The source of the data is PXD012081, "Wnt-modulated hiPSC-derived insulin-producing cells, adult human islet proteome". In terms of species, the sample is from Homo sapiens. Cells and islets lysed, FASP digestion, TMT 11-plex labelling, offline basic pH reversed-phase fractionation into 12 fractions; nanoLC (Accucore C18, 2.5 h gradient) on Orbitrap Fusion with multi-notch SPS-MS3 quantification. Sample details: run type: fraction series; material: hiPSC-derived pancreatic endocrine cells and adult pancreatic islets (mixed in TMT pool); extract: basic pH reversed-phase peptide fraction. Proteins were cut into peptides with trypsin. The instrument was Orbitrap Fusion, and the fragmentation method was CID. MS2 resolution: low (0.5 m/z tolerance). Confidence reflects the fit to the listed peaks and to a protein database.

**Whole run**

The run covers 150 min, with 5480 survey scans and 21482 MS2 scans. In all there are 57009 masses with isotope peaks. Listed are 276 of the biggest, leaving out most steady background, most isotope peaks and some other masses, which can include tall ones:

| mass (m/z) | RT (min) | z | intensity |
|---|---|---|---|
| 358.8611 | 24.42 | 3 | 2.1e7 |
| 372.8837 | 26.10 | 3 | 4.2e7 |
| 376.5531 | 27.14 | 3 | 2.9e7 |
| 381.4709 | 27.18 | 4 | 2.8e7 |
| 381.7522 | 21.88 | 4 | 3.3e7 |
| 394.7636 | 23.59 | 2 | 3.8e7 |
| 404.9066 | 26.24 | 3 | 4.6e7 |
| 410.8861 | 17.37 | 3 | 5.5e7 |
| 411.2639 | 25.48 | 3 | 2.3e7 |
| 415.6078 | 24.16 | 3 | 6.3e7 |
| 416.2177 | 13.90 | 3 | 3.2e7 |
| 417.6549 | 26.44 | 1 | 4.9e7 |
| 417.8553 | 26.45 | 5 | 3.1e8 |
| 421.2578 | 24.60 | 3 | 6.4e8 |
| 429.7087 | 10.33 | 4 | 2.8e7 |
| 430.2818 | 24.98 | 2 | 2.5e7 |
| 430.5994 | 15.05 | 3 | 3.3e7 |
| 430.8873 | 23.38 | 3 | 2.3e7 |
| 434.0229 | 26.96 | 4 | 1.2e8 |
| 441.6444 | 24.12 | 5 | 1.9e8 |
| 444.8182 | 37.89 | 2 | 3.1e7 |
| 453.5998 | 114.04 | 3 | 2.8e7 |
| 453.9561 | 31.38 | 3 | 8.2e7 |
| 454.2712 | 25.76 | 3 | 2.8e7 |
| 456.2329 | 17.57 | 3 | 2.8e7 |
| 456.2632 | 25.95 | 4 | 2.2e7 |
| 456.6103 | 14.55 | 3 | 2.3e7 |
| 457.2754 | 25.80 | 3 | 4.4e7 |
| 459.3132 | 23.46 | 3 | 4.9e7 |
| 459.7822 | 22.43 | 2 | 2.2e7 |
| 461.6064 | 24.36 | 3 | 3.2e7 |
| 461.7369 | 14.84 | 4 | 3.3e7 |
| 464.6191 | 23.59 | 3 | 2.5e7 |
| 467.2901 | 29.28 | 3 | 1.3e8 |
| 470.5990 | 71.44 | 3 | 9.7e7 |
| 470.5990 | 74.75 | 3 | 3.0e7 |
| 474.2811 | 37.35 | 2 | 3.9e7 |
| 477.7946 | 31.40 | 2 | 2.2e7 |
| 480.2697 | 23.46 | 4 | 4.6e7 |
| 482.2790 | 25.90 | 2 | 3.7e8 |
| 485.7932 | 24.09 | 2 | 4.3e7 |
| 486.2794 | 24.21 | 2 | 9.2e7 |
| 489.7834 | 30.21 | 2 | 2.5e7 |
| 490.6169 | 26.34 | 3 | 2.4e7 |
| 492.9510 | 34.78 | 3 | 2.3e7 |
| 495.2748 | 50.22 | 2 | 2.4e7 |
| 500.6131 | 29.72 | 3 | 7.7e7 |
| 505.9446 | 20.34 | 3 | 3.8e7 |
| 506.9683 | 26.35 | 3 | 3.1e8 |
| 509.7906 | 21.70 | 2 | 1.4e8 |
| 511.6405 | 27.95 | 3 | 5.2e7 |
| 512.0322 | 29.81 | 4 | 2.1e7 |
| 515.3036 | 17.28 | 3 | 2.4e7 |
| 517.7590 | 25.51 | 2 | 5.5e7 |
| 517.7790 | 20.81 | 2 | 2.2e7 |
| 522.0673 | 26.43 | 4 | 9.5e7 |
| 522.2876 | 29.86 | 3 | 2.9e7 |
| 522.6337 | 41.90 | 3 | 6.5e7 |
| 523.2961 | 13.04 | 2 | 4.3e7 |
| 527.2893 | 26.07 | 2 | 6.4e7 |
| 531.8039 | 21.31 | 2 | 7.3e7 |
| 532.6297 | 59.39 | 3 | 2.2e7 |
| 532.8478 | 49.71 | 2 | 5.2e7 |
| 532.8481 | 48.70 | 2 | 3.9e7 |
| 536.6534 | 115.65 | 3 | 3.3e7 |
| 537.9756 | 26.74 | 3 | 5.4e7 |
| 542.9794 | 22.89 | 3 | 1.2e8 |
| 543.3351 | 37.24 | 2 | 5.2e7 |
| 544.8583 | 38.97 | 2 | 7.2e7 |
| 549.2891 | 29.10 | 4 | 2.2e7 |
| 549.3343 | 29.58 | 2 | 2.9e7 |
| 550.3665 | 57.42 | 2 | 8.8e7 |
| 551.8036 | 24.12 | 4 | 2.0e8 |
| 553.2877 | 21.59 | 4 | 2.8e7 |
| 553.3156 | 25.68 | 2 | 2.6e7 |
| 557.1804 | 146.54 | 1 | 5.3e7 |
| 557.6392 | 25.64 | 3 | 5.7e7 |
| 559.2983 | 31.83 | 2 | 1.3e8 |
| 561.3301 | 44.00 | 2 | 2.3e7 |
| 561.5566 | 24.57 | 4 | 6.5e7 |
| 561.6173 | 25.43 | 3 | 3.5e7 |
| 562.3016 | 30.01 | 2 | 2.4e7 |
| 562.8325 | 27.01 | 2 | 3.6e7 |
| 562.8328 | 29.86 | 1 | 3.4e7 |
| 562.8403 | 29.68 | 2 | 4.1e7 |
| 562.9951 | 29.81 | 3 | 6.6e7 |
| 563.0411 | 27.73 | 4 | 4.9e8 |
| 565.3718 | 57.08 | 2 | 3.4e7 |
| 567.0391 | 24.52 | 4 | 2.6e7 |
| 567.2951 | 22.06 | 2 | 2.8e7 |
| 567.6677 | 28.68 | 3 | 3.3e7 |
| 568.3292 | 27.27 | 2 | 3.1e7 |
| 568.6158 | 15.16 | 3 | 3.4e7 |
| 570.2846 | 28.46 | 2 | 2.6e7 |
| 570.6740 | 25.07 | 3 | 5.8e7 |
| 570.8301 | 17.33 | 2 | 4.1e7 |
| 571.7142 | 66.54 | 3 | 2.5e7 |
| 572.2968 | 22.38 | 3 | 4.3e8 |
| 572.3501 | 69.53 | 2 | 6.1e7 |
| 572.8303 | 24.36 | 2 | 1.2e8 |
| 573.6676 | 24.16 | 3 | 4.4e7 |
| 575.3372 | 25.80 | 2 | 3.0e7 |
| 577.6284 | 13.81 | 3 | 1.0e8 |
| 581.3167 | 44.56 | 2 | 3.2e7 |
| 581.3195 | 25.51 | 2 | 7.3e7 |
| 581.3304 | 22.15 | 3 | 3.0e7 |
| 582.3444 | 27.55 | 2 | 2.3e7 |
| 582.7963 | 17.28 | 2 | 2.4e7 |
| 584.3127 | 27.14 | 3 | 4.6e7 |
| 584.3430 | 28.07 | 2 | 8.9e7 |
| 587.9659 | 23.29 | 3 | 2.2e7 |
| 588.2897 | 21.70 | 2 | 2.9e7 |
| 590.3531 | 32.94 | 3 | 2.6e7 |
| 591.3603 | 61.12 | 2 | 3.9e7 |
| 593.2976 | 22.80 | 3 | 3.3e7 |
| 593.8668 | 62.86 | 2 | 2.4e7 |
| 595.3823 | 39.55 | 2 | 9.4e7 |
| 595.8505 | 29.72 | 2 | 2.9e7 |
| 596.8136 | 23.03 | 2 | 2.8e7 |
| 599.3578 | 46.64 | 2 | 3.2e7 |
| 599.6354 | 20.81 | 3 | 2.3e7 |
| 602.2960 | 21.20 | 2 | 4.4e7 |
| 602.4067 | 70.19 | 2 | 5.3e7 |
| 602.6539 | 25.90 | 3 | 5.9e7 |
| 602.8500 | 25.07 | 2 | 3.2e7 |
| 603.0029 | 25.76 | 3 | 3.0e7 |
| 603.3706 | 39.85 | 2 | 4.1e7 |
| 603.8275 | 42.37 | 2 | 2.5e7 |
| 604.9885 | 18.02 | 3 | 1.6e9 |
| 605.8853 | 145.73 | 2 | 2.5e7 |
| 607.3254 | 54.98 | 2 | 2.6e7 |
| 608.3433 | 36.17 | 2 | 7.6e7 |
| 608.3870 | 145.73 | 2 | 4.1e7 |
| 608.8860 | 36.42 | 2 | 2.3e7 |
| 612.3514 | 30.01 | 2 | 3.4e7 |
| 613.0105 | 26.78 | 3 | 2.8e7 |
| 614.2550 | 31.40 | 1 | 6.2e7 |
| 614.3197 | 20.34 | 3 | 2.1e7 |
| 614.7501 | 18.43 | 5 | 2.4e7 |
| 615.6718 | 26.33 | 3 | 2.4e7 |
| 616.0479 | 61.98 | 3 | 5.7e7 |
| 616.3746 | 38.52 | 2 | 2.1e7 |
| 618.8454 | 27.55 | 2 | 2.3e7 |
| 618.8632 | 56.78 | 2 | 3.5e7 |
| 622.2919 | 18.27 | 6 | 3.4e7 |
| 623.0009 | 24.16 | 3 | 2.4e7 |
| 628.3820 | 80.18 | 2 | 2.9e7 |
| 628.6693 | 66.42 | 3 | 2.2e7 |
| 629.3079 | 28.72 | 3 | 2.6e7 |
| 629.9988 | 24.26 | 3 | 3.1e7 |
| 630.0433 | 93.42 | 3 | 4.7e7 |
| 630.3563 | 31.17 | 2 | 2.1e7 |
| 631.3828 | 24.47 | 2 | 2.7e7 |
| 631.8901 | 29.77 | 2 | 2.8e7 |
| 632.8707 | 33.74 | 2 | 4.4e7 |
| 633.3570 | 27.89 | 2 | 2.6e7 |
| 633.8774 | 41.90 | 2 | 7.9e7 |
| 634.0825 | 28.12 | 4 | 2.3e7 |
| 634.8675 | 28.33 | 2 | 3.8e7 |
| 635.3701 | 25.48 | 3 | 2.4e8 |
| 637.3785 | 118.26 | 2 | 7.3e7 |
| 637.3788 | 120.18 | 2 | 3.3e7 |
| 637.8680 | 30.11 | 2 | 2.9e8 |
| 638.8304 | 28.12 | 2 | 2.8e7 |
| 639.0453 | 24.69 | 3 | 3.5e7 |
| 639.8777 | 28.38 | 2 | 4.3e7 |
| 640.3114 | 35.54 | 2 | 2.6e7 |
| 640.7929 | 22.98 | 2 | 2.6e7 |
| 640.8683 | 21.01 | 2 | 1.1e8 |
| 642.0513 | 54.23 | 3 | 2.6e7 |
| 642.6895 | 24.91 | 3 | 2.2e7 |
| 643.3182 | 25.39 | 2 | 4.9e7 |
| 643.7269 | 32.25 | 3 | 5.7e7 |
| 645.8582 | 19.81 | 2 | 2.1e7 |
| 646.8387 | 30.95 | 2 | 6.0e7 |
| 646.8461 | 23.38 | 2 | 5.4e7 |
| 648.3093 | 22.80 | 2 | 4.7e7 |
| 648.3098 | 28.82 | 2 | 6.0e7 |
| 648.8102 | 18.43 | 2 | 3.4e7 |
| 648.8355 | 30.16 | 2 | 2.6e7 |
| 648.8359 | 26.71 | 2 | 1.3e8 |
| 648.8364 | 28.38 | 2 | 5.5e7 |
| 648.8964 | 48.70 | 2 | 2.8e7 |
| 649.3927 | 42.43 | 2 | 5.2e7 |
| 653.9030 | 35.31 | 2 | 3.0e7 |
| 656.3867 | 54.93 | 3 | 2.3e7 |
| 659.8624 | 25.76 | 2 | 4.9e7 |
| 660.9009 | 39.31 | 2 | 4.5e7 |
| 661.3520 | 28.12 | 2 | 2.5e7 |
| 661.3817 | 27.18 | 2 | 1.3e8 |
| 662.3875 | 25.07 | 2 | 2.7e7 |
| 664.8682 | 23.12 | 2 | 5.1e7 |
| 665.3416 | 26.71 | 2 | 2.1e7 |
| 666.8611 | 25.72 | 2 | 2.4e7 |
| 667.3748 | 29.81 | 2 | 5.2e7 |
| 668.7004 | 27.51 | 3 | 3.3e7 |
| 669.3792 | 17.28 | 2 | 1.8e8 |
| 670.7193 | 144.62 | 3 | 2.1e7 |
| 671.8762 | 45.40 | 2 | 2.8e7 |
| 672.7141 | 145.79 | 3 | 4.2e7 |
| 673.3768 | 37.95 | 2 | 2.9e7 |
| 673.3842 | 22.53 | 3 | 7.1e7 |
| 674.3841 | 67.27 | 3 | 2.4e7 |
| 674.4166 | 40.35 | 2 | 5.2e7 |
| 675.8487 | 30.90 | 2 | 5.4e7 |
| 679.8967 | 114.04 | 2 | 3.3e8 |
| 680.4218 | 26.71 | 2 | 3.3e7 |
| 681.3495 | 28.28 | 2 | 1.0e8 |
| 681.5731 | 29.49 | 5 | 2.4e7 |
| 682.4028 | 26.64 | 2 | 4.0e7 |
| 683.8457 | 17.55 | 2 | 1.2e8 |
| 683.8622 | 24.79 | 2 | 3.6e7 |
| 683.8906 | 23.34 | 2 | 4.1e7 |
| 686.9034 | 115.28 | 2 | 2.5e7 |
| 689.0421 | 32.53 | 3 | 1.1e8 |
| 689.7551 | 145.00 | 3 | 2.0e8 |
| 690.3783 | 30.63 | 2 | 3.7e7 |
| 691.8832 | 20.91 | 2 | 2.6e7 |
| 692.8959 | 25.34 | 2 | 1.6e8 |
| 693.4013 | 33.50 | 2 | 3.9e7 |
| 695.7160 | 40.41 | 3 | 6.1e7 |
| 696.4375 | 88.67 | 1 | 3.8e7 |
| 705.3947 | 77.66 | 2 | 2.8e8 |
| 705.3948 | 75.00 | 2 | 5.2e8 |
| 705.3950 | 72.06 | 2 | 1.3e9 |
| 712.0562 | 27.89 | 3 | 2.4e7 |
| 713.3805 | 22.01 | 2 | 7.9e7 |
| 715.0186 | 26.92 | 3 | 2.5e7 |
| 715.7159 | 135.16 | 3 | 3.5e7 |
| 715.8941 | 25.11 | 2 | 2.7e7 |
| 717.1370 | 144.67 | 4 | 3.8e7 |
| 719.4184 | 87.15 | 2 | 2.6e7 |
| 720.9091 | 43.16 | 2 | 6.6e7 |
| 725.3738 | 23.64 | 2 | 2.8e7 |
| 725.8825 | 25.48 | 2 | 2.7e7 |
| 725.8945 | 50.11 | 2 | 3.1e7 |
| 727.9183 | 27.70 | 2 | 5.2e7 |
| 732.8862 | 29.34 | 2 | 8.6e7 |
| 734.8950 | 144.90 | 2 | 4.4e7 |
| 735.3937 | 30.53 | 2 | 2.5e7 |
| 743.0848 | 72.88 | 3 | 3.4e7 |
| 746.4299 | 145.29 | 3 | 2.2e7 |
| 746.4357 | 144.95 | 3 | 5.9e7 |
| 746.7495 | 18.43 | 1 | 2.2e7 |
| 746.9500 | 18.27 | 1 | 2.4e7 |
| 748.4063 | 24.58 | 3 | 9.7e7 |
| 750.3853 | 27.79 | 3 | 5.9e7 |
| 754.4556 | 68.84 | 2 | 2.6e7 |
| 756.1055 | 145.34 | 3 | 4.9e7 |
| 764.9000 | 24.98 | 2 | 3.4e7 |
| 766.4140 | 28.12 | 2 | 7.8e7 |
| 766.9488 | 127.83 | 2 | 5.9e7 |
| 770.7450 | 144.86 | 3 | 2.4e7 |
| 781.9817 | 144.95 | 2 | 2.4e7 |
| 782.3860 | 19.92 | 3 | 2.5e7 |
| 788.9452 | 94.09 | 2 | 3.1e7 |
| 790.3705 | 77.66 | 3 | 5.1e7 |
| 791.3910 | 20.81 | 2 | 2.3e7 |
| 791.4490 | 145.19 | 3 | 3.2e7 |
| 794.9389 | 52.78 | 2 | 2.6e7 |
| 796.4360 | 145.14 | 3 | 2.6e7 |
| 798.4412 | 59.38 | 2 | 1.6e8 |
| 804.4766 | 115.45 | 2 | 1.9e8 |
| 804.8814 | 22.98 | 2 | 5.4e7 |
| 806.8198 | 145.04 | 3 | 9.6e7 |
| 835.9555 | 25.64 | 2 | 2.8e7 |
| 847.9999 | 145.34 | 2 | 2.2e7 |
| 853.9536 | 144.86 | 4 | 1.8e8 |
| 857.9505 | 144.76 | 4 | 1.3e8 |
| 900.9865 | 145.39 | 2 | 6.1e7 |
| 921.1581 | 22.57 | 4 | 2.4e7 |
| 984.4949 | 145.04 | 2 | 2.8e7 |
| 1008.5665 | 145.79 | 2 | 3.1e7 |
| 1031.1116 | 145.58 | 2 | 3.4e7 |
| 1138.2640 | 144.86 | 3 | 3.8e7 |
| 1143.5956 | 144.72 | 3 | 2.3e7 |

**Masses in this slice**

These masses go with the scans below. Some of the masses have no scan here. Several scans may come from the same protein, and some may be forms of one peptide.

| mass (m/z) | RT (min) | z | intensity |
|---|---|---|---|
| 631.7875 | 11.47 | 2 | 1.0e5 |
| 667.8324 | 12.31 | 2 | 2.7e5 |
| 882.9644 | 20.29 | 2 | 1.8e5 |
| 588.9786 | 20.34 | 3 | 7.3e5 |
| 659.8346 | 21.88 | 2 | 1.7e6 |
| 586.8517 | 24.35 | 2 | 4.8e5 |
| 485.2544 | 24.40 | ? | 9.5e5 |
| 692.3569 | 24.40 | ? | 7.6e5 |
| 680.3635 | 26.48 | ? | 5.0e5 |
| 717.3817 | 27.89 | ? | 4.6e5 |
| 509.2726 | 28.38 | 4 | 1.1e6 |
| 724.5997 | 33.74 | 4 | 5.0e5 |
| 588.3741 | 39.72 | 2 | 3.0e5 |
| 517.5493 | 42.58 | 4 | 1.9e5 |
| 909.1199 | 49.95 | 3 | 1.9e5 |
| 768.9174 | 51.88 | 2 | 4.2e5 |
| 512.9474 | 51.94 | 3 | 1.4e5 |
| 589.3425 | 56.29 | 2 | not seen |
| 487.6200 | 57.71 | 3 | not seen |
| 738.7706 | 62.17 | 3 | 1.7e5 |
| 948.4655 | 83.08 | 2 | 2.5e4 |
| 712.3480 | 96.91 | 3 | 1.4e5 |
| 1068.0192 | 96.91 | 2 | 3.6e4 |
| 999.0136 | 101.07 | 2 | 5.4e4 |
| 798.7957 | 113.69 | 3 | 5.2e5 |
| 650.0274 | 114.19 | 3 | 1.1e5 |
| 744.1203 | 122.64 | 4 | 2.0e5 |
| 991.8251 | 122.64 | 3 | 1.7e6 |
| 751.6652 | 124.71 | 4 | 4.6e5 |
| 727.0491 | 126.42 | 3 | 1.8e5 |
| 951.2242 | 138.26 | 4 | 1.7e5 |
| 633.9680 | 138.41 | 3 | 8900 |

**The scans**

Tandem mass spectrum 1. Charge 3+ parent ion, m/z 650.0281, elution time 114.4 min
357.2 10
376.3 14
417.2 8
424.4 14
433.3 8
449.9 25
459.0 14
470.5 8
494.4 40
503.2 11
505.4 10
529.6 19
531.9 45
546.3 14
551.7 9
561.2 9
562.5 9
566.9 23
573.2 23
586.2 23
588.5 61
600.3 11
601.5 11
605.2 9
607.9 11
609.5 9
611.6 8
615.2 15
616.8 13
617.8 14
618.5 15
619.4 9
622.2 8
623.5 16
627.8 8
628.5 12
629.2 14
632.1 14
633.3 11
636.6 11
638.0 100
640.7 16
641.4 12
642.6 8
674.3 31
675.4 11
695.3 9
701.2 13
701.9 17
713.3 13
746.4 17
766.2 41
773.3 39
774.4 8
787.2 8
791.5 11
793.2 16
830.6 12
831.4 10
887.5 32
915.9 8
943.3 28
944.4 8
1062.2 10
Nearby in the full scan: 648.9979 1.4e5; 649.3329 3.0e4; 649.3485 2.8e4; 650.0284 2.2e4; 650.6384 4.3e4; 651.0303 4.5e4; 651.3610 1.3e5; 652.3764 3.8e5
Likeliest peptide: [TMT6plex]-FVGGGVTSAGLVQEEIR
Probability: 90%
Protein: Poly(ADP-ribose) glycohydrolase (PARG, Q86W56)
What each peak is: 417.2 = y3, 494.4 = b9-H2O(2+), 503.2 = b9(2+), 531.9 = b10(2+), 546.3 = y4, 588.5 = b11(2+), 638.0 = b12(2+), 674.3 = y5, 675.4 = y5 13C, 701.9 = b13(2+), 746.4 = b6, 766.2 = b14(2+), 773.3 = y6, 774.4 = y6 13C, 887.5 = b16(2+), 943.3 = y8, 944.4 = y8 13C

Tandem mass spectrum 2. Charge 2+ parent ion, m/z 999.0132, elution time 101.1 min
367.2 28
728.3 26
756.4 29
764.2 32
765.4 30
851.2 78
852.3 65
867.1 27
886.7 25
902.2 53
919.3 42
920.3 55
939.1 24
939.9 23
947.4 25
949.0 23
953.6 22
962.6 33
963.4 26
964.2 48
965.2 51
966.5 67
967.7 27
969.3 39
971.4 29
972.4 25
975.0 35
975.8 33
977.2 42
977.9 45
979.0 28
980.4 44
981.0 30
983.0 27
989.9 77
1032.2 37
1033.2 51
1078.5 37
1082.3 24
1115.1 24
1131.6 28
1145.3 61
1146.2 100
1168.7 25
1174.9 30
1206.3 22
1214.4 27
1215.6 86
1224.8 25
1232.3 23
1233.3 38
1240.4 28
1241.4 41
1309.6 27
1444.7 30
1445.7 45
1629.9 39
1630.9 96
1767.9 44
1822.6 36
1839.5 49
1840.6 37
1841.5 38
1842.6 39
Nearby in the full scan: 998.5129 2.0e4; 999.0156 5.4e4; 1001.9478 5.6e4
Likeliest peptide: [TMT6plex]-HGQGFYLISPSEFER as its M+1 isotope
Probability: 99%
Protein: Lethal(2) giant larvae protein homolog 1 (LLGL1, Q15334)
What each peak is: 367.2 = b1, 728.3 = a5, 756.4 = b5, 764.2 = y6, 851.2 = y7, 902.2 = b6-NH3, 919.3 = b6, 947.4 = y8-NH3, 964.2 = y8, 1145.3 = b8, 1214.4 = b9-H2O, 1232.3 = b9, 1240.4 = y10, 1444.7 = y12, 1629.9 = y14

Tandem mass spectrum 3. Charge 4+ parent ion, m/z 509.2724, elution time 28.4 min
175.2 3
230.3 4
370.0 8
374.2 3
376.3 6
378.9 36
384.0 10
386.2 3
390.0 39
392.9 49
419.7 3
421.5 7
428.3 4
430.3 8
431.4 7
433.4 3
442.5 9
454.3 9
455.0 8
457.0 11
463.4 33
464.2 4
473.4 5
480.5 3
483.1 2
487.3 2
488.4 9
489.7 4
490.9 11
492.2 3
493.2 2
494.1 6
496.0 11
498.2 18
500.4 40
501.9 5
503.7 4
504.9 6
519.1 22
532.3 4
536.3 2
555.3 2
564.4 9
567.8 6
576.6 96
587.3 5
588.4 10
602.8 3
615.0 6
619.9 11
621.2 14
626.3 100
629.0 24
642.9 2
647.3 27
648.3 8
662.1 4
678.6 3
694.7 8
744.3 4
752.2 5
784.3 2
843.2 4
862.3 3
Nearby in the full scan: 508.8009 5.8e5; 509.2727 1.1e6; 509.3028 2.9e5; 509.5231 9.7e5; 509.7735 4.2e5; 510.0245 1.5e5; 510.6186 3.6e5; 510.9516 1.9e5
Likeliest peptide: [TMT6plex]-SSQDHVDEEVFK[TMT6plex]R
Probability: 99%
Protein: Serine/threonine-protein kinase RIO1 (RIOK1, Q9BRS2)
What each peak is: 175.2 = y1, 376.3 = a2, 386.2 = b2-H2O, 390.0 = y4(2+), 392.9 = b5(2+), 442.5 = b6(2+), 454.3 = y5(2+), 463.4 = y9(3+), 490.9 = b7-H2O(2+), 519.1 = y6(2+), 564.4 = b8(2+), 576.6 = y7(2+), 619.9 = b9-H2O(2+), 626.3 = y8(2+), 629.0 = b9(2+), 647.3 = b4, 648.3 = b4 13C, 694.7 = y9(2+), 784.3 = b5

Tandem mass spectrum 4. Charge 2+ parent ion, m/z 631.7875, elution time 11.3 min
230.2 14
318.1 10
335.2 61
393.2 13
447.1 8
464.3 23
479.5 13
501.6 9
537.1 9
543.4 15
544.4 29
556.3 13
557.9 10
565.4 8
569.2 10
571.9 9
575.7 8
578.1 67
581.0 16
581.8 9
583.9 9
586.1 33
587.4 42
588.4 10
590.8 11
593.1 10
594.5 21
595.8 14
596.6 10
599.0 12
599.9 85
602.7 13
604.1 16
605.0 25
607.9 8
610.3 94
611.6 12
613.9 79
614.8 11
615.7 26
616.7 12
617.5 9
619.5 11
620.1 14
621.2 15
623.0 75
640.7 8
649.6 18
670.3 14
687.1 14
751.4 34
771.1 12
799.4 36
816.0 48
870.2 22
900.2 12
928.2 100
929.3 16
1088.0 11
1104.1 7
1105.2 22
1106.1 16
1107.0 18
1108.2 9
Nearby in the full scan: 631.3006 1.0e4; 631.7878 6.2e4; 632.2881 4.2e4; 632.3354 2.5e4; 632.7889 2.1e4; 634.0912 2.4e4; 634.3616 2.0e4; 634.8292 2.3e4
Likeliest peptide: [TMT6plex]-YYNEEC[Carbamidomethyl]R
Probability: 99%
Protein: Poly(ADP-ribose) glycohydrolase (PARG, Q86W56)
What each peak is: 318.1 = y2-NH3, 335.2 = y2, 393.2 = b1, 447.1 = y3-NH3, 464.3 = y3, 556.3 = b2, 593.1 = y4, 623.0 = parent-H2O(2+), 670.3 = b3, 799.4 = b4, 870.2 = y6, 928.2 = b5, 929.3 = b5 13C

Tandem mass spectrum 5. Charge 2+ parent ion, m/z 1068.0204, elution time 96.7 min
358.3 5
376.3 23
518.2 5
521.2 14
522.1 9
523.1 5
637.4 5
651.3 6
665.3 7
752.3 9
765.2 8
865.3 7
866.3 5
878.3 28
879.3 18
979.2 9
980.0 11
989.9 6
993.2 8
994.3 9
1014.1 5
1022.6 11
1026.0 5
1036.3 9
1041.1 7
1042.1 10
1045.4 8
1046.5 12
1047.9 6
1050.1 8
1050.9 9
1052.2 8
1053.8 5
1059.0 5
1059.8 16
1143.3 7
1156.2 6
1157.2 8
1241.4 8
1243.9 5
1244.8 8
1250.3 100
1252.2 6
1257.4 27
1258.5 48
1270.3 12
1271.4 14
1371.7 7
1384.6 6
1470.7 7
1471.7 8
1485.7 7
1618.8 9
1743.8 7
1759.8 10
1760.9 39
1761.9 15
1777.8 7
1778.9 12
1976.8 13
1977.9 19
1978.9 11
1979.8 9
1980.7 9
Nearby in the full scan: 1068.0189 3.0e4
Likeliest peptide: [TMT6plex]-QC[Carbamidomethyl]FSLNYDLNC[Carbamidomethyl]DK[TMT6plex]
Probability: 99%
Protein: Mitofusin-2 (MFN2, O95140)
What each peak is: 376.3 = y1, 518.2 = b2, 637.4 = a3, 651.3 = y3, 665.3 = b3, 752.3 = b4, 765.2 = y4, 865.3 = b5, 866.3 = b5 13C, 878.3 = y5, 879.3 = y5 13C, 979.2 = b6, 1059.0 = parent-H2O(2+), 1059.8 = parent-NH3(2+), 1257.4 = b8, 1270.3 = y8, 1470.7 = y10, 1759.8 = b12 or y12-H2O, 1777.8 = y12

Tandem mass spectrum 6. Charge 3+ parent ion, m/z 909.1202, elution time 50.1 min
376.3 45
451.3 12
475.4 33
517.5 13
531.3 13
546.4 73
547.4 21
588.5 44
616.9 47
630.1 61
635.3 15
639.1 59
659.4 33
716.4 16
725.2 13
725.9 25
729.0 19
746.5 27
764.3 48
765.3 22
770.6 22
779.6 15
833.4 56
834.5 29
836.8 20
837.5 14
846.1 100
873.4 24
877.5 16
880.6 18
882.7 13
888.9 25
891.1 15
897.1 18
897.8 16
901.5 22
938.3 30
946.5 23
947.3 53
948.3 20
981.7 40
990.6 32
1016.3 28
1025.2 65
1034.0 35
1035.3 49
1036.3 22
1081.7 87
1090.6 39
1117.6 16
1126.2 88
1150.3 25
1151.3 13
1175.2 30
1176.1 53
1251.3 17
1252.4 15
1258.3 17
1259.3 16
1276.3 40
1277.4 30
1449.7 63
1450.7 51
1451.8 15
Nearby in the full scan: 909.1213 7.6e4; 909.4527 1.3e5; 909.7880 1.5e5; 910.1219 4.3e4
Likeliest peptide: [TMT6plex]-EYIEHC[Carbamidomethyl]NTPTTDSDSSIAVK[TMT6plex]
Probability: 99%
Protein: Protein kintoun (DNAAF2, Q9NVR5)
What each peak is: 376.3 = y1, 451.3 = b5(2+), 475.4 = y2, 531.3 = b6(2+), 546.4 = y3, 547.4 = y3 13C, 588.5 = b7(2+), 635.3 = b3, 639.1 = b8(2+), 659.4 = y4, 716.4 = y12-H2O(2+), 725.2 = y12(2+), 729.0 = b10-H2O(2+), 746.5 = y5, 764.3 = b4, 765.3 = b4 13C, 833.4 = y6 or y14(2+), 836.8 = b12-H2O(2+), 846.1 = b12(2+), 873.4 = a5, 901.5 = b5, 947.3 = b14(2+), 981.7 = y16(2+), 990.6 = b15(2+), 1034.0 = b16(2+), 1035.3 = y8, 1036.3 = y8 13C, 1090.6 = b17(2+), 1126.2 = b18(2+), 1150.3 = y9, 1151.3 = y9 13C, 1276.3 = b8, 1277.4 = b8 13C, 1449.7 = y12, 1450.7 = y12 13C

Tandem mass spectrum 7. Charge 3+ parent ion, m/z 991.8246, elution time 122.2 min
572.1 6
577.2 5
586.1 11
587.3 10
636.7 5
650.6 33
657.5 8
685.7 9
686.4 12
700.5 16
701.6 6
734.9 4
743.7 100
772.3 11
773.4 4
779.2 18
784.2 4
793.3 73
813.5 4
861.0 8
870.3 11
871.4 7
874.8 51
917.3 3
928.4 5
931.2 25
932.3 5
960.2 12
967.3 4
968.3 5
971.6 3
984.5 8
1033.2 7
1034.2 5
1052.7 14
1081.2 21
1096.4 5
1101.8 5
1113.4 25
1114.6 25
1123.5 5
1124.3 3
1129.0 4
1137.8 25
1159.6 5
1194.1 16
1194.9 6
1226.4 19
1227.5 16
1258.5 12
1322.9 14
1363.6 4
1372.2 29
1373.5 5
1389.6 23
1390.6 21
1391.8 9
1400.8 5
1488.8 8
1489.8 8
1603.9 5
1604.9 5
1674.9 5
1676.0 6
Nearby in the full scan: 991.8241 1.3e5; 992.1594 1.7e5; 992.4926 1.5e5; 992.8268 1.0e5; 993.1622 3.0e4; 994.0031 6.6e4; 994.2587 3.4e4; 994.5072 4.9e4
Likeliest peptide: [TMT6plex]-VVNDDC[Carbamidomethyl]THEADVYIENGIIQQVGR
Probability: 99%
Protein: Dihydropyrimidinase-related protein 5 (DPYSL5, Q9BPU6)
What each peak is: 586.1 = b8(2+), 650.6 = b9(2+), 685.7 = b10(2+), 700.5 = y6, 701.6 = y6 13C, 743.7 = b11(2+), 772.3 = b5, 773.4 = b5 13C, 793.3 = b12(2+) or y14-H2O(2+), 813.5 = y7, 870.3 = y8, 871.4 = y8 13C, 874.8 = b13(2+), 931.2 = b14(2+), 967.3 = y9-NH3, 984.5 = y9, 1033.2 = b7, 1034.2 = b7 13C, 1052.7 = b16(2+), 1081.2 = b17(2+), 1096.4 = y10-NH3, 1113.4 = y10, 1137.8 = b18(2+), 1194.1 = b19(2+), 1226.4 = y11, 1227.5 = y11 13C, 1258.5 = b20(2+), 1322.9 = y23(2+), 1389.6 = y12, 1390.6 = y12 13C, 1488.8 = y13, 1489.8 = y13 13C, 1603.9 = y14, 1604.9 = y14 13C

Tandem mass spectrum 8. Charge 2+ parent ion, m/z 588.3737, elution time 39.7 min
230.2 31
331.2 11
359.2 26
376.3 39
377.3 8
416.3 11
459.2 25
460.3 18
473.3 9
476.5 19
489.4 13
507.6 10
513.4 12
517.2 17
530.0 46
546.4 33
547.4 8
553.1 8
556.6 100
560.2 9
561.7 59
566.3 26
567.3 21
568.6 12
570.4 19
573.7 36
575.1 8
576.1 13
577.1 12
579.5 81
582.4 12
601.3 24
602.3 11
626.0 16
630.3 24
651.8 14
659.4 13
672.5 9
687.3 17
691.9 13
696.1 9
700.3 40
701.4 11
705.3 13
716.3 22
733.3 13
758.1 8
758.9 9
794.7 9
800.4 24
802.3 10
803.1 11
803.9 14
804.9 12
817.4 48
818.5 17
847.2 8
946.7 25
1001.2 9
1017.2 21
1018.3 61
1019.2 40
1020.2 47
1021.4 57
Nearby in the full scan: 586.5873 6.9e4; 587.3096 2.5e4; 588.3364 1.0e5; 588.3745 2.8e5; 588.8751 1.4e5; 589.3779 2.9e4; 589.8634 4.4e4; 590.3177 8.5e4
Likeliest peptide: [TMT6plex]-ETGLGLK[TMT6plex]
Probability: 99%
Protein: Syntaxin-binding protein 4 (STXBP4, Q6ZWJ1)
What each peak is: 331.2 = a1, 359.2 = b1, 376.3 = y1, 377.3 = y1 13C, 460.3 = b2, 489.4 = y2, 517.2 = b3, 546.4 = y3, 547.4 = y3 13C, 579.5 = parent-H2O(2+), 630.3 = b4, 659.4 = y4, 687.3 = b5, 716.3 = y5, 800.4 = b6, 817.4 = y6, 818.5 = y6 13C

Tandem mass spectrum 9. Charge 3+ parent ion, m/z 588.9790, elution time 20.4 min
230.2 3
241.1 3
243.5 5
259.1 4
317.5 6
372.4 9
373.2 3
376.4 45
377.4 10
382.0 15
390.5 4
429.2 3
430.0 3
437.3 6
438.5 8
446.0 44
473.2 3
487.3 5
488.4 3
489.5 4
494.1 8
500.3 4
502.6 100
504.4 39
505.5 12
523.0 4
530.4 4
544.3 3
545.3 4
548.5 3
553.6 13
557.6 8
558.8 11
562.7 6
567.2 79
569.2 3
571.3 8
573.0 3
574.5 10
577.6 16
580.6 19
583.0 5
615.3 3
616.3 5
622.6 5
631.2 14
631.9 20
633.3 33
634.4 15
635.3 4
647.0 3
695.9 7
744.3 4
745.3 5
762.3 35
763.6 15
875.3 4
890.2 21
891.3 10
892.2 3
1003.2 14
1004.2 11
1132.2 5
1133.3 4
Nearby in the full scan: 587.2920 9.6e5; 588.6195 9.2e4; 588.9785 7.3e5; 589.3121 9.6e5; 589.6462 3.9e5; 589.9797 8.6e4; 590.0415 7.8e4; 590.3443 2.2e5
Likeliest peptide: [TMT6plex]-M[Oxidation]EQQQLEEQK[TMT6plex]
Probability: 99%
Protein: Lymphoid-specific helicase (HELLS, Q9NRZ9)
What each peak is: 376.4 = y1, 377.4 = y1 13C, 382.0 = y4(2+) or b4(2+), 438.5 = y5(2+), 446.0 = b5(2+), 487.3 = y2-NH3, 502.6 = y6(2+) or b6(2+), 504.4 = y2, 505.5 = y2 13C, 567.2 = b7(2+), 615.3 = y3-H2O, 631.2 = b8(2+), 633.3 = y3, 762.3 = y4 or b4, 875.3 = y5, 890.2 = b5, 891.3 = b5 13C

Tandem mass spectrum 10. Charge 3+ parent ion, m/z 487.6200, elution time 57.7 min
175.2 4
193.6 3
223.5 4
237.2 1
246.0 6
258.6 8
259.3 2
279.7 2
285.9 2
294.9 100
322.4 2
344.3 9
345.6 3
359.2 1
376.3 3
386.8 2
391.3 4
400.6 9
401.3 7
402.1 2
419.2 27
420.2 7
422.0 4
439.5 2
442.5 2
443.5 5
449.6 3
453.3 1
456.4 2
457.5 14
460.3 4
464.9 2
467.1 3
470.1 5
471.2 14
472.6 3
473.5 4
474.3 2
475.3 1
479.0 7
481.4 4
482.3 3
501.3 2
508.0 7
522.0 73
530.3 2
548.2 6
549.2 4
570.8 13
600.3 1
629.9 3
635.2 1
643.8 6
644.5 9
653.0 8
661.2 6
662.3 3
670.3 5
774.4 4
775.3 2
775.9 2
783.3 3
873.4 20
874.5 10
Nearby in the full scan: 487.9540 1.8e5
Likeliest peptide: [TMT6plex]-RSDVLLEPFR
Probability: 99%
Protein: Alpha-methylacyl-CoA racemase (AMACR, Q9UHK6)
What each peak is: 294.9 = b3(2+), 344.3 = b4(2+), 400.6 = b5(2+), 419.2 = y3, 420.2 = y3 13C, 457.5 = b6(2+), 522.0 = b7(2+), 548.2 = y4, 570.8 = b8(2+), 643.8 = b9(2+), 661.2 = y5, 662.3 = y5 13C, 670.3 = b4-NH3, 774.4 = y6, 775.3 = y6 13C, 873.4 = y7, 874.5 = y7 13C

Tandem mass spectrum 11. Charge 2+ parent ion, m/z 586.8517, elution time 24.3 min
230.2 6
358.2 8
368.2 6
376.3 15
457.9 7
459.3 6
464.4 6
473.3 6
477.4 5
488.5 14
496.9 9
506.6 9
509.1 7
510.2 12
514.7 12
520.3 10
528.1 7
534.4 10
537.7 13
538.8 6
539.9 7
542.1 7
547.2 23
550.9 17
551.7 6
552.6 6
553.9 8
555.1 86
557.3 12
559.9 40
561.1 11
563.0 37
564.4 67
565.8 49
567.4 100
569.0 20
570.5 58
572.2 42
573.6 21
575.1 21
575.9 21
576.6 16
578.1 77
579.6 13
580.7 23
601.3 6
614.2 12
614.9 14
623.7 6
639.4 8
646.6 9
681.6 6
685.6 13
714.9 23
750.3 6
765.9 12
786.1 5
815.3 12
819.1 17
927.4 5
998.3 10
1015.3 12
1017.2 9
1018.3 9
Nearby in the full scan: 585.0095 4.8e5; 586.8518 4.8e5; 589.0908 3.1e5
Likeliest peptide: [TMT6plex]-QTLLNQAR
Probability: 99%
Protein: PWWP domain-containing DNA repair factor 3A (PWWP3A, Q2TAK8)
What each peak is: 459.3 = b2, 488.5 = y4, 578.1 = parent-H2O(2+), 685.6 = b4

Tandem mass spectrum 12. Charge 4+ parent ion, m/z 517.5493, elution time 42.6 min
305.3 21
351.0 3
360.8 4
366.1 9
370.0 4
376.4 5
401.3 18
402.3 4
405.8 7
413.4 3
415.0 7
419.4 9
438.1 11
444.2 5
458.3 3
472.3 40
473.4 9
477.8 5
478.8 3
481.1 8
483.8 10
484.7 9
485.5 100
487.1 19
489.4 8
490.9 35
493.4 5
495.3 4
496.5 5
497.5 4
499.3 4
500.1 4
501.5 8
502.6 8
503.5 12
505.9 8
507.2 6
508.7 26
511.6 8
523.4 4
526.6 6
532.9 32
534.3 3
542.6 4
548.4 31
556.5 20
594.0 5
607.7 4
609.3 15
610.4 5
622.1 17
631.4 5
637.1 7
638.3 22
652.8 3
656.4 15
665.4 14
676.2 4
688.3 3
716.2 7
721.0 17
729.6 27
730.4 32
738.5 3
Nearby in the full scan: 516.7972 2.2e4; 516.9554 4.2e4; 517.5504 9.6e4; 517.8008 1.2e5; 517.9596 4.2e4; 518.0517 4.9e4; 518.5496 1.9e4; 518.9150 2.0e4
Likeliest peptide: [TMT6plex]-K[TMT6plex]IHEEFSEHALLR
Probability: 99%
Protein: Exosome complex exonuclease RRP44 (DIS3, Q9Y2L1)
What each peak is: 305.3 = y5(2+), 401.3 = y3, 402.3 = y3 13C, 419.4 = b3(2+), 472.3 = y4, 473.4 = y4 13C, 483.8 = b4(2+), 487.1 = y8(2+) or b8(3+), 532.9 = b9(3+), 548.4 = b5(2+), 556.5 = b10(3+), 609.3 = y5, 610.4 = y5 13C, 622.1 = b6(2+), 656.4 = b7-H2O(2+), 665.4 = b7(2+), 721.0 = b8-H2O(2+), 730.4 = b8(2+), 738.5 = y6

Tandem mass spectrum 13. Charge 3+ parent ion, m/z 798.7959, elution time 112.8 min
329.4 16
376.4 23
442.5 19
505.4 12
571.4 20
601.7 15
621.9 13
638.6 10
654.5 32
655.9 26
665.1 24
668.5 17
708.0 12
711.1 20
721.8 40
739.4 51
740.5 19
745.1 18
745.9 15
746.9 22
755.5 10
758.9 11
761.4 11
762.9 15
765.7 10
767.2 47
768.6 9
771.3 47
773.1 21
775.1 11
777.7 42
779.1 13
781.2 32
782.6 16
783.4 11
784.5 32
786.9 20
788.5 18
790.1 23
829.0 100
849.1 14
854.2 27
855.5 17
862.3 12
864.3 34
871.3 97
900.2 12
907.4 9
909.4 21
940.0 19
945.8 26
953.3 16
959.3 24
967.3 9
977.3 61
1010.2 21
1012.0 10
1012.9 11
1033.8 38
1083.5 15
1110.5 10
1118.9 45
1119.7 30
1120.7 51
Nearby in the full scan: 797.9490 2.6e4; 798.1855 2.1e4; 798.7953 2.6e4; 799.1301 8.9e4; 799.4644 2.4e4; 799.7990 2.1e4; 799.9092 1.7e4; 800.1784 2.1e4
Likeliest peptide: [TMT6plex]-VLPDK[TMT6plex]ETSLVDAYEK[TMT6plex]
Probability: 99%
Protein: Dihydropyrimidinase-related protein 5 (DPYSL5, Q9BPU6)
What each peak is: 329.4 = b1, 376.4 = y1, 442.5 = b2, 505.4 = y2, 654.5 = b4, 665.1 = b8(2+), 668.5 = y3, 721.8 = b9(2+), 739.4 = y4, 740.5 = y4 13C, 771.3 = b10(2+), 864.3 = b12(2+), 871.3 = y11(2+), 945.8 = b13(2+), 977.3 = y13(2+), 1010.2 = b14(2+), 1033.8 = y14(2+)

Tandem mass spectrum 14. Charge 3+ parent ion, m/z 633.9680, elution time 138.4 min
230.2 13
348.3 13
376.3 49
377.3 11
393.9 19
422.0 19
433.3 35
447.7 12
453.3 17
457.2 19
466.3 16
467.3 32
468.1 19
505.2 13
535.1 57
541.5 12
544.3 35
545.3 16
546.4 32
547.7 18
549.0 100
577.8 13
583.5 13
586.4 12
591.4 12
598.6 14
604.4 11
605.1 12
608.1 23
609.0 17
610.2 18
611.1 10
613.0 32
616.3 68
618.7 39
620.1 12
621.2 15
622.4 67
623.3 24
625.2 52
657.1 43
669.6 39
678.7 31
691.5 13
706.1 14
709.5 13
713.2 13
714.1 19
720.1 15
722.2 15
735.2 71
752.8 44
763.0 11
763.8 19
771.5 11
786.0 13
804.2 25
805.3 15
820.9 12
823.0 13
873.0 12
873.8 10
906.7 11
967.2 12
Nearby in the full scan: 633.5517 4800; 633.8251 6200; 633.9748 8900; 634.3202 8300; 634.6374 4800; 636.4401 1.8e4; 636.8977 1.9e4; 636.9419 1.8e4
Likeliest peptide: [TMT6plex]-VHC[Carbamidomethyl]C[Carbamidomethyl]FYFISPFGH
Probability: 99%
Protein: Septin-2 (SEPTIN2, Q15019)
What each peak is: 457.2 = y4, 466.3 = b2, 467.3 = b5(2+), 544.3 = y5, 545.3 = y5 13C, 549.0 = b6(2+), 608.1 = b3-H2O, 622.4 = b7(2+), 657.1 = y6, 678.7 = b8(2+), 722.2 = b9(2+), 804.2 = y7, 805.3 = y7 13C, 873.0 = b12(2+), 967.2 = y8

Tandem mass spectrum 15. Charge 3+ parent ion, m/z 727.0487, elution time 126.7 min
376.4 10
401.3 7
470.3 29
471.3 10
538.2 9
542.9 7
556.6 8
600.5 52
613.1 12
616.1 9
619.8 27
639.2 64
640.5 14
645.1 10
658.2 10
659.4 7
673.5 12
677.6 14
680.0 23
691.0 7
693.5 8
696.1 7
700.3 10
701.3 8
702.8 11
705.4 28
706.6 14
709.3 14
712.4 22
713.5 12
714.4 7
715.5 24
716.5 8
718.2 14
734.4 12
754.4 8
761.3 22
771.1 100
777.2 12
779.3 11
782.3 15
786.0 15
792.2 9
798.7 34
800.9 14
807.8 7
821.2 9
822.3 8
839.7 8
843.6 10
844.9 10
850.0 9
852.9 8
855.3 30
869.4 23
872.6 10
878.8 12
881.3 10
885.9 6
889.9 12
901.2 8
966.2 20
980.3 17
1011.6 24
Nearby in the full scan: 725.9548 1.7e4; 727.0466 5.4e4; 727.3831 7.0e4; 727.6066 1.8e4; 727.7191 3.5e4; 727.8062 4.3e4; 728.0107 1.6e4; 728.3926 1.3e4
Likeliest peptide: [TMT6plex]-LGNPTRSEDLLDYGPFR
Probability: 99%
Protein: Dolichyl-diphosphooligosaccharide--protein glycosyltransferase subunit 1 (RPN1, P04843)
What each peak is: 542.9 = b8(2+), 600.5 = b9(2+), 613.1 = y10(2+) or y16(3+), 639.2 = y5, 712.4 = b5, 734.4 = y12(2+), 754.4 = y6, 771.1 = b12(2+)

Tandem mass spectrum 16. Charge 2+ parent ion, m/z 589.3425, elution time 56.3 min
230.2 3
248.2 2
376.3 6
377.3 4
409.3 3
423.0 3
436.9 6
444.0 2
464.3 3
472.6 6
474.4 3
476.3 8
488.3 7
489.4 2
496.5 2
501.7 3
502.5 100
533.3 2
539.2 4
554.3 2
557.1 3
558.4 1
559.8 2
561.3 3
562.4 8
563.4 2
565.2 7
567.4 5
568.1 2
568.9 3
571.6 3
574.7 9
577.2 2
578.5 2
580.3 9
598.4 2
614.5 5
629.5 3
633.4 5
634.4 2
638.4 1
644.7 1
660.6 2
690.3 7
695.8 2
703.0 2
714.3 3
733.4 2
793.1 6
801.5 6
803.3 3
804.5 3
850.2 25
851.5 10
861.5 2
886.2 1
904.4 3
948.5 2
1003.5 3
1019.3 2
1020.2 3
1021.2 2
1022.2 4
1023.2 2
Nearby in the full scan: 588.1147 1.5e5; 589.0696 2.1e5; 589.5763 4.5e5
Likeliest peptide: [TMT6plex]-FSPELTVR
Probability: 90%
Protein: Histone acetyltransferase KAT6A (KAT6A, Q92794)
What each peak is: 464.3 = b2, 488.3 = y4, 489.4 = y4 13C, 561.3 = b3, 580.3 = parent-H2O(2+), 690.3 = b4, 714.3 = y6, 801.5 = y7, 904.4 = b6, 1003.5 = b7

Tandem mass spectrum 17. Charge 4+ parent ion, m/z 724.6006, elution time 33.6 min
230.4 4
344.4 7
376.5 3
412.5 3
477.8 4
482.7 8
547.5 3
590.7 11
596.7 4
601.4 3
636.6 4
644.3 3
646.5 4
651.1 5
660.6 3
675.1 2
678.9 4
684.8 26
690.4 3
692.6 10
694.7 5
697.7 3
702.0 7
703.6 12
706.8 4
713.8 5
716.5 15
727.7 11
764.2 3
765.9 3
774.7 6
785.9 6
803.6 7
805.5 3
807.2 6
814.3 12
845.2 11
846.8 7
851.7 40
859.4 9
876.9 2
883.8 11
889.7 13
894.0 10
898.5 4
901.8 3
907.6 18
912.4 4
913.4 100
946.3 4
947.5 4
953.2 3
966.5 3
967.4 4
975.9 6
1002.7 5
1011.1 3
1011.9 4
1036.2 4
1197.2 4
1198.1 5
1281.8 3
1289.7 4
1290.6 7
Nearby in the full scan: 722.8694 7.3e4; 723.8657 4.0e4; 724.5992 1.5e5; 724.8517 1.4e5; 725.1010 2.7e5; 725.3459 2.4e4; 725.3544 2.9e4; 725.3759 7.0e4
Likeliest peptide: no peptide assigned

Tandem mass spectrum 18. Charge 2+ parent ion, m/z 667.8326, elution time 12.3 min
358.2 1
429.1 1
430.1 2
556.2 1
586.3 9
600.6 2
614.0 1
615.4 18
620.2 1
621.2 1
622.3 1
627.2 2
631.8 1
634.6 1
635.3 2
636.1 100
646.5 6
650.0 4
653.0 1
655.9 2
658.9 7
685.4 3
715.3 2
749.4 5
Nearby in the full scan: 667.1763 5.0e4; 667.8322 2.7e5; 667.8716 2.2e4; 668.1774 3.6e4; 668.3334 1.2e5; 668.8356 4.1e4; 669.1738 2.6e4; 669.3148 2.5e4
Likeliest peptide: [TMT6plex]-QLDEM[Oxidation]NSPR
Probability: 90%
Protein: Sulfotransferase 1E1 (SULT1E1, P49888)
What each peak is: 586.3 = b3, 658.9 = parent-H2O(2+), 749.4 = y6

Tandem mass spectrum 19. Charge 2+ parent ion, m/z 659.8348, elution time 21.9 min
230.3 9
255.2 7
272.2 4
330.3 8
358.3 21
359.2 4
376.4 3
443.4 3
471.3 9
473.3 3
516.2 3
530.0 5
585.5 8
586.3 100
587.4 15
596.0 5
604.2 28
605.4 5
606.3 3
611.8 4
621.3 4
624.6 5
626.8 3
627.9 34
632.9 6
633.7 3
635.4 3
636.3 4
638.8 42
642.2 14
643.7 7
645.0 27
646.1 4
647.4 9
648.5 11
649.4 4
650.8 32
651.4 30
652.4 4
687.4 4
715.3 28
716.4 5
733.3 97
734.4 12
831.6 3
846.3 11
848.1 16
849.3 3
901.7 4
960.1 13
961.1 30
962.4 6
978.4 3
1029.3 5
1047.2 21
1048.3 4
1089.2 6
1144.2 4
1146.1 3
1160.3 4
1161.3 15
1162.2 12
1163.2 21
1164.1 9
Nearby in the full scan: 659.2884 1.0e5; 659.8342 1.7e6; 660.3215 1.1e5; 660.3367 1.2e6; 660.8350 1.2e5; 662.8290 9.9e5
Likeliest peptide: [TMT6plex]-QLDEMNSPR
Probability: 99%
Protein: Sulfotransferase 1E1 (SULT1E1, P49888)
What each peak is: 272.2 = y2, 330.3 = a1, 358.3 = b1, 443.4 = a2, 471.3 = b2, 473.3 = y4, 586.3 = b3, 587.4 = b3 13C, 604.2 = y5, 605.4 = y5 13C, 650.8 = parent-H2O(2+), 715.3 = b4, 716.4 = b4 13C, 733.3 = y6, 734.4 = y6 13C, 846.3 = b5, 848.1 = y7, 849.3 = y7 13C, 961.1 = y8, 1047.2 = b7, 1048.3 = b7 13C

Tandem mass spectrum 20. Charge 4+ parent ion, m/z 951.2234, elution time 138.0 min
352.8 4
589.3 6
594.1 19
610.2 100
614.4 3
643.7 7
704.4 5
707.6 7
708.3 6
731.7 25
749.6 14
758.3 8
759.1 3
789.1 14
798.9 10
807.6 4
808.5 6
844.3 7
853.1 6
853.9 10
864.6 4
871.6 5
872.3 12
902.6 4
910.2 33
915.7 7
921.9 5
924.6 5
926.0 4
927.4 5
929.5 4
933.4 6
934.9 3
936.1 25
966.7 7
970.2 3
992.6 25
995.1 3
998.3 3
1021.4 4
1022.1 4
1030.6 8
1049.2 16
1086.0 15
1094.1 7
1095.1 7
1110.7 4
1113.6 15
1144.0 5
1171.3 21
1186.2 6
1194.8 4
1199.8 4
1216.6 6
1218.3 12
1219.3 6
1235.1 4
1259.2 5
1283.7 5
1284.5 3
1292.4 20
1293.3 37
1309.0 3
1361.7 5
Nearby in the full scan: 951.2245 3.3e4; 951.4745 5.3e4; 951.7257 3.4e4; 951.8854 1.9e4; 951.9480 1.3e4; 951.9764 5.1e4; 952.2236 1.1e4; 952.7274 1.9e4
Likeliest peptide: [TMT6plex]-LRDSANANDVETVQQLLEDGADPC[Carbamidomethyl]AADDK[TMT6plex]GR
Probability: 99%
Protein: Ankyrin repeat domain-containing protein 54 (ANKRD54, Q6NXT1)
What each peak is: 589.3 = y3, 594.1 = b9(2+), 610.2 = y9(2+), 614.4 = b3, 704.4 = y4, 731.7 = y12(2+), 749.6 = b12-H2O(2+), 789.1 = y13(2+), 853.9 = y14(2+), 872.3 = b14(2+) or y6-H2O, 910.2 = y15(2+), 936.1 = b15(2+), 966.7 = y16(2+), 992.6 = b16(2+), 1030.6 = y17(2+), 1049.2 = b17(2+), 1086.0 = y18-NH3(2+) or y18-H2O(2+), 1113.6 = b18(2+), 1144.0 = y19(2+), 1171.3 = b19(2+), 1194.8 = y20(2+), 1199.8 = b20(2+), 1218.3 = y9, 1219.3 = y9 13C, 1235.1 = b21(2+), 1259.2 = y21(2+), 1292.4 = b22(2+)

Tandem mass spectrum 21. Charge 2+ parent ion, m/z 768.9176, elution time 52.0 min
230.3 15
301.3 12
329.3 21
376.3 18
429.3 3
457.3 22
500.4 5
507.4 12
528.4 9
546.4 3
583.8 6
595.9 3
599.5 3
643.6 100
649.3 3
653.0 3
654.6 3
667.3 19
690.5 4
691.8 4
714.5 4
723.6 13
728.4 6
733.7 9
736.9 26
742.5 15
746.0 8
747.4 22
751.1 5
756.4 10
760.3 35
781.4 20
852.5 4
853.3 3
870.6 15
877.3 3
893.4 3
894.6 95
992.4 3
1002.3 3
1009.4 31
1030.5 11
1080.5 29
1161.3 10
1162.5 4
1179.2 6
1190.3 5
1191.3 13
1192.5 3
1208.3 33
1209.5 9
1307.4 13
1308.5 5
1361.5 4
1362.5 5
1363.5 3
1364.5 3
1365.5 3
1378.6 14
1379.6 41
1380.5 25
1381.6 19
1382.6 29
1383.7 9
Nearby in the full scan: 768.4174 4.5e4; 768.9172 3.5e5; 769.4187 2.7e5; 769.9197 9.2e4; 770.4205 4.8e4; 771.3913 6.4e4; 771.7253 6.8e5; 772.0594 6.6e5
Likeliest peptide: [TMT6plex]-VQADLNC[Carbamidomethyl]MK[TMT6plex]
Probability: 99%
Protein: Beta-1,3-galactosyl-O-glycosyl-glycoprotein beta-1,6-N-acetylglucosaminyltransferase (GCNT1, Q02742)
What each peak is: 301.3 = a1, 329.3 = b1, 376.3 = y1, 429.3 = a2, 457.3 = b2, 500.4 = a3, 507.4 = y2, 528.4 = b3, 643.6 = b4, 649.3 = y3-H2O, 667.3 = y3, 728.4 = a5, 756.4 = b5, 760.3 = parent-H2O(2+), 781.4 = y4, 852.5 = b6-H2O, 870.6 = b6, 894.6 = y5, 992.4 = y6-NH3, 1009.4 = y6, 1030.5 = b7, 1080.5 = y7, 1208.3 = y8, 1209.5 = y8 13C

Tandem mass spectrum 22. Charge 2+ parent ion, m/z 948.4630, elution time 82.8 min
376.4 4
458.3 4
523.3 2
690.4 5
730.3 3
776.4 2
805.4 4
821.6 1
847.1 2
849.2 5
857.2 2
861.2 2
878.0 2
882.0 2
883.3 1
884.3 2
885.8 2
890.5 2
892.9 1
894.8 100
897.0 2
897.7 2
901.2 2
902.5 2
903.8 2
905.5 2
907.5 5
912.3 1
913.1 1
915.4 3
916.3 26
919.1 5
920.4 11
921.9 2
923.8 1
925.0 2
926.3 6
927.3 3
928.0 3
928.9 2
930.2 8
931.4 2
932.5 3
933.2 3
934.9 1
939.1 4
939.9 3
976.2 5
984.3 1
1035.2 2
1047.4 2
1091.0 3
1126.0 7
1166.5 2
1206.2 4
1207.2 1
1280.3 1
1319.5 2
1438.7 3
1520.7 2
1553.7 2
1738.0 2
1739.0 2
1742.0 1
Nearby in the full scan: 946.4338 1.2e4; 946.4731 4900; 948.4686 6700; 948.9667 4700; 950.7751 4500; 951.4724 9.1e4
Likeliest peptide: [TMT6plex]-IDSANMN[Deamidated]DDITTSLR
Probability: 99%
Protein: Exosome complex exonuclease RRP44 (DIS3, Q9Y2L1)
What each peak is: 690.4 = y6, 730.3 = b5, 805.4 = y7, 920.4 = y8, 976.2 = b7, 1206.2 = b9, 1207.2 = b9 13C, 1438.7 = y13

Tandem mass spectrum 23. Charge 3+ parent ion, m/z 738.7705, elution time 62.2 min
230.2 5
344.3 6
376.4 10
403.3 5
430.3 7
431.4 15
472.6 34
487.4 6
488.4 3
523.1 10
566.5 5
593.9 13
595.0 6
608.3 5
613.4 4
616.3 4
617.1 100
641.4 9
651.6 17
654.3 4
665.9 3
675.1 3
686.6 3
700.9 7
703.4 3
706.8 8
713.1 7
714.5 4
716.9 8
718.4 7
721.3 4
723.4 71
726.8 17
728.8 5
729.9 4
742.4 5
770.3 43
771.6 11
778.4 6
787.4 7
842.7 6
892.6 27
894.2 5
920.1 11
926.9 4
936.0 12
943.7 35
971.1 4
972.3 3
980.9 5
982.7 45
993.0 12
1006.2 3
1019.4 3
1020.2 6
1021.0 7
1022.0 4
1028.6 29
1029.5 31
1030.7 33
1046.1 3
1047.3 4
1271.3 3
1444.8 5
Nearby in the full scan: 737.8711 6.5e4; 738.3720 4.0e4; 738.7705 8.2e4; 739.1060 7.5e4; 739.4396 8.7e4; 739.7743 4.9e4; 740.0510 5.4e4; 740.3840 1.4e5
Likeliest peptide: [TMT6plex]-NSPLEPDTSTPLK[TMT6plex]K[TMT6plex]
Probability: 99%
Protein: Histone acetyltransferase KAT6A (KAT6A, Q92794)
What each peak is: 344.3 = b1, 376.4 = y1, 403.3 = a2, 431.4 = b2, 472.6 = y4(2+), 523.1 = y5(2+), 566.5 = y6(2+), 617.1 = y7(2+), 641.4 = b4, 723.4 = y9(2+), 770.3 = b5, 787.4 = y10(2+), 892.6 = y12(2+), 920.1 = b13(2+), 936.0 = y13(2+), 943.7 = y4, 982.7 = b7, 1444.8 = y9

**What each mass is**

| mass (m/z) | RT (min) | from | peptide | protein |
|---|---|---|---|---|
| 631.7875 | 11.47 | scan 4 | [TMT6plex]-YYNEEC[Carbamidomethyl]R | PARG |
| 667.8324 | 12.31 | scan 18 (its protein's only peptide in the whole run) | [TMT6plex]-QLDEM[Oxidation]NSPR | SULT1E1 (rests on one peptide) |
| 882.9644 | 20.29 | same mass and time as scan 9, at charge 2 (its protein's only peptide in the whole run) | [TMT6plex]-M[Oxidation]EQQQLEEQK[TMT6plex] | HELLS (rests on one peptide) |
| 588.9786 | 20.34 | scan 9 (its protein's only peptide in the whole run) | [TMT6plex]-M[Oxidation]EQQQLEEQK[TMT6plex] | HELLS (rests on one peptide) |
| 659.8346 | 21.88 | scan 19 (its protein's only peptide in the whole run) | [TMT6plex]-QLDEMNSPR | SULT1E1 (rests on one peptide) |
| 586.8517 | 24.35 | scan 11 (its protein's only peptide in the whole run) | [TMT6plex]-QTLLNQAR | PWWP3A (rests on one peptide) |
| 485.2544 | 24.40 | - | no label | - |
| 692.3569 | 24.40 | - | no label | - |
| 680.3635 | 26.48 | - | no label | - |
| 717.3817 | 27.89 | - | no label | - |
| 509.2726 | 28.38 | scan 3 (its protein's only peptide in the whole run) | [TMT6plex]-SSQDHVDEEVFK[TMT6plex]R | RIOK1 (rests on one peptide) |
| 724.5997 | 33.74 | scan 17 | no label | - |
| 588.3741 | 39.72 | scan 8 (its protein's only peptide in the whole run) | [TMT6plex]-ETGLGLK[TMT6plex] | STXBP4 (rests on one peptide) |
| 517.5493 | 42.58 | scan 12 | [TMT6plex]-K[TMT6plex]IHEEFSEHALLR | DIS3 |
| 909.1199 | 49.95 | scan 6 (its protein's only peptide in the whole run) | [TMT6plex]-EYIEHC[Carbamidomethyl]NTPTTDSDSSIAVK[TMT6plex] | DNAAF2 (rests on one peptide) |
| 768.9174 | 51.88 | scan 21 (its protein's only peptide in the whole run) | [TMT6plex]-VQADLNC[Carbamidomethyl]MK[TMT6plex] | GCNT1 (rests on one peptide) |
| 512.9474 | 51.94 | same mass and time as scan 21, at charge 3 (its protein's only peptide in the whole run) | [TMT6plex]-VQADLNC[Carbamidomethyl]MK[TMT6plex] | GCNT1 (rests on one peptide) |
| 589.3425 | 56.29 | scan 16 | [TMT6plex]-FSPELTVR | KAT6A |
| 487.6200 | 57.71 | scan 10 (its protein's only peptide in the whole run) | [TMT6plex]-RSDVLLEPFR | AMACR (rests on one peptide) |
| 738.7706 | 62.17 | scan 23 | [TMT6plex]-NSPLEPDTSTPLK[TMT6plex]K[TMT6plex] | KAT6A |
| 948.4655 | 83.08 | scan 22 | [TMT6plex]-IDSANMN[Deamidated]DDITTSLR | DIS3 |
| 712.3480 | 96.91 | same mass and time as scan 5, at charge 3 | [TMT6plex]-QC[Carbamidomethyl]FSLNYDLNC[Carbamidomethyl]DK[TMT6plex] | MFN2 |
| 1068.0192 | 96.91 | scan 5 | [TMT6plex]-QC[Carbamidomethyl]FSLNYDLNC[Carbamidomethyl]DK[TMT6plex] | MFN2 |
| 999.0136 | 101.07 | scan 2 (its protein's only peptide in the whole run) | [TMT6plex]-HGQGFYLISPSEFER as its M+1 isotope | LLGL1 (rests on one peptide) |
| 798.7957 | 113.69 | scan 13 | [TMT6plex]-VLPDK[TMT6plex]ETSLVDAYEK[TMT6plex] | DPYSL5 |
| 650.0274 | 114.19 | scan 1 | [TMT6plex]-FVGGGVTSAGLVQEEIR | PARG |
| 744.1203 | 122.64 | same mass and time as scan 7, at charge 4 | [TMT6plex]-VVNDDC[Carbamidomethyl]THEADVYIENGIIQQVGR | DPYSL5 |
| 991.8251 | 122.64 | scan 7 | [TMT6plex]-VVNDDC[Carbamidomethyl]THEADVYIENGIIQQVGR | DPYSL5 |
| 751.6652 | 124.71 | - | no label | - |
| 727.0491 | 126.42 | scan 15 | [TMT6plex]-LGNPTRSEDLLDYGPFR | RPN1 |
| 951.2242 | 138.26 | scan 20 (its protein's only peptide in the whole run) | [TMT6plex]-LRDSANANDVETVQQLLEDGADPC[Carbamidomethyl]AADDK[TMT6plex]GR | ANKRD54 (rests on one peptide) |
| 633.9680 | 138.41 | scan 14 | [TMT6plex]-VHC[Carbamidomethyl]C[Carbamidomethyl]FYFISPFGH | SEPTIN2 |

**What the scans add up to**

- Scans 1 and 4: 2 peptides of Poly(ADP-ribose) glycohydrolase (PARG, Q86W56). These scans cover residues 742-758 and 935-941 of its 976 residues.
- Scans 7 and 13: 2 peptides of Dihydropyrimidinase-related protein 5 (DPYSL5, Q9BPU6). These scans cover residues 17-40 and 101-115 of its 564 residues.
- Scans 12 and 22: 2 peptides of Exosome complex exonuclease RRP44 (DIS3, Q9Y2L1). These scans cover residues 597-611 and 677-689 of its 958 residues.
- Scans 16 and 23: 2 peptides of Histone acetyltransferase KAT6A (KAT6A, Q92794). These scans cover residues 244-251 and 1135-1148 of its 2004 residues.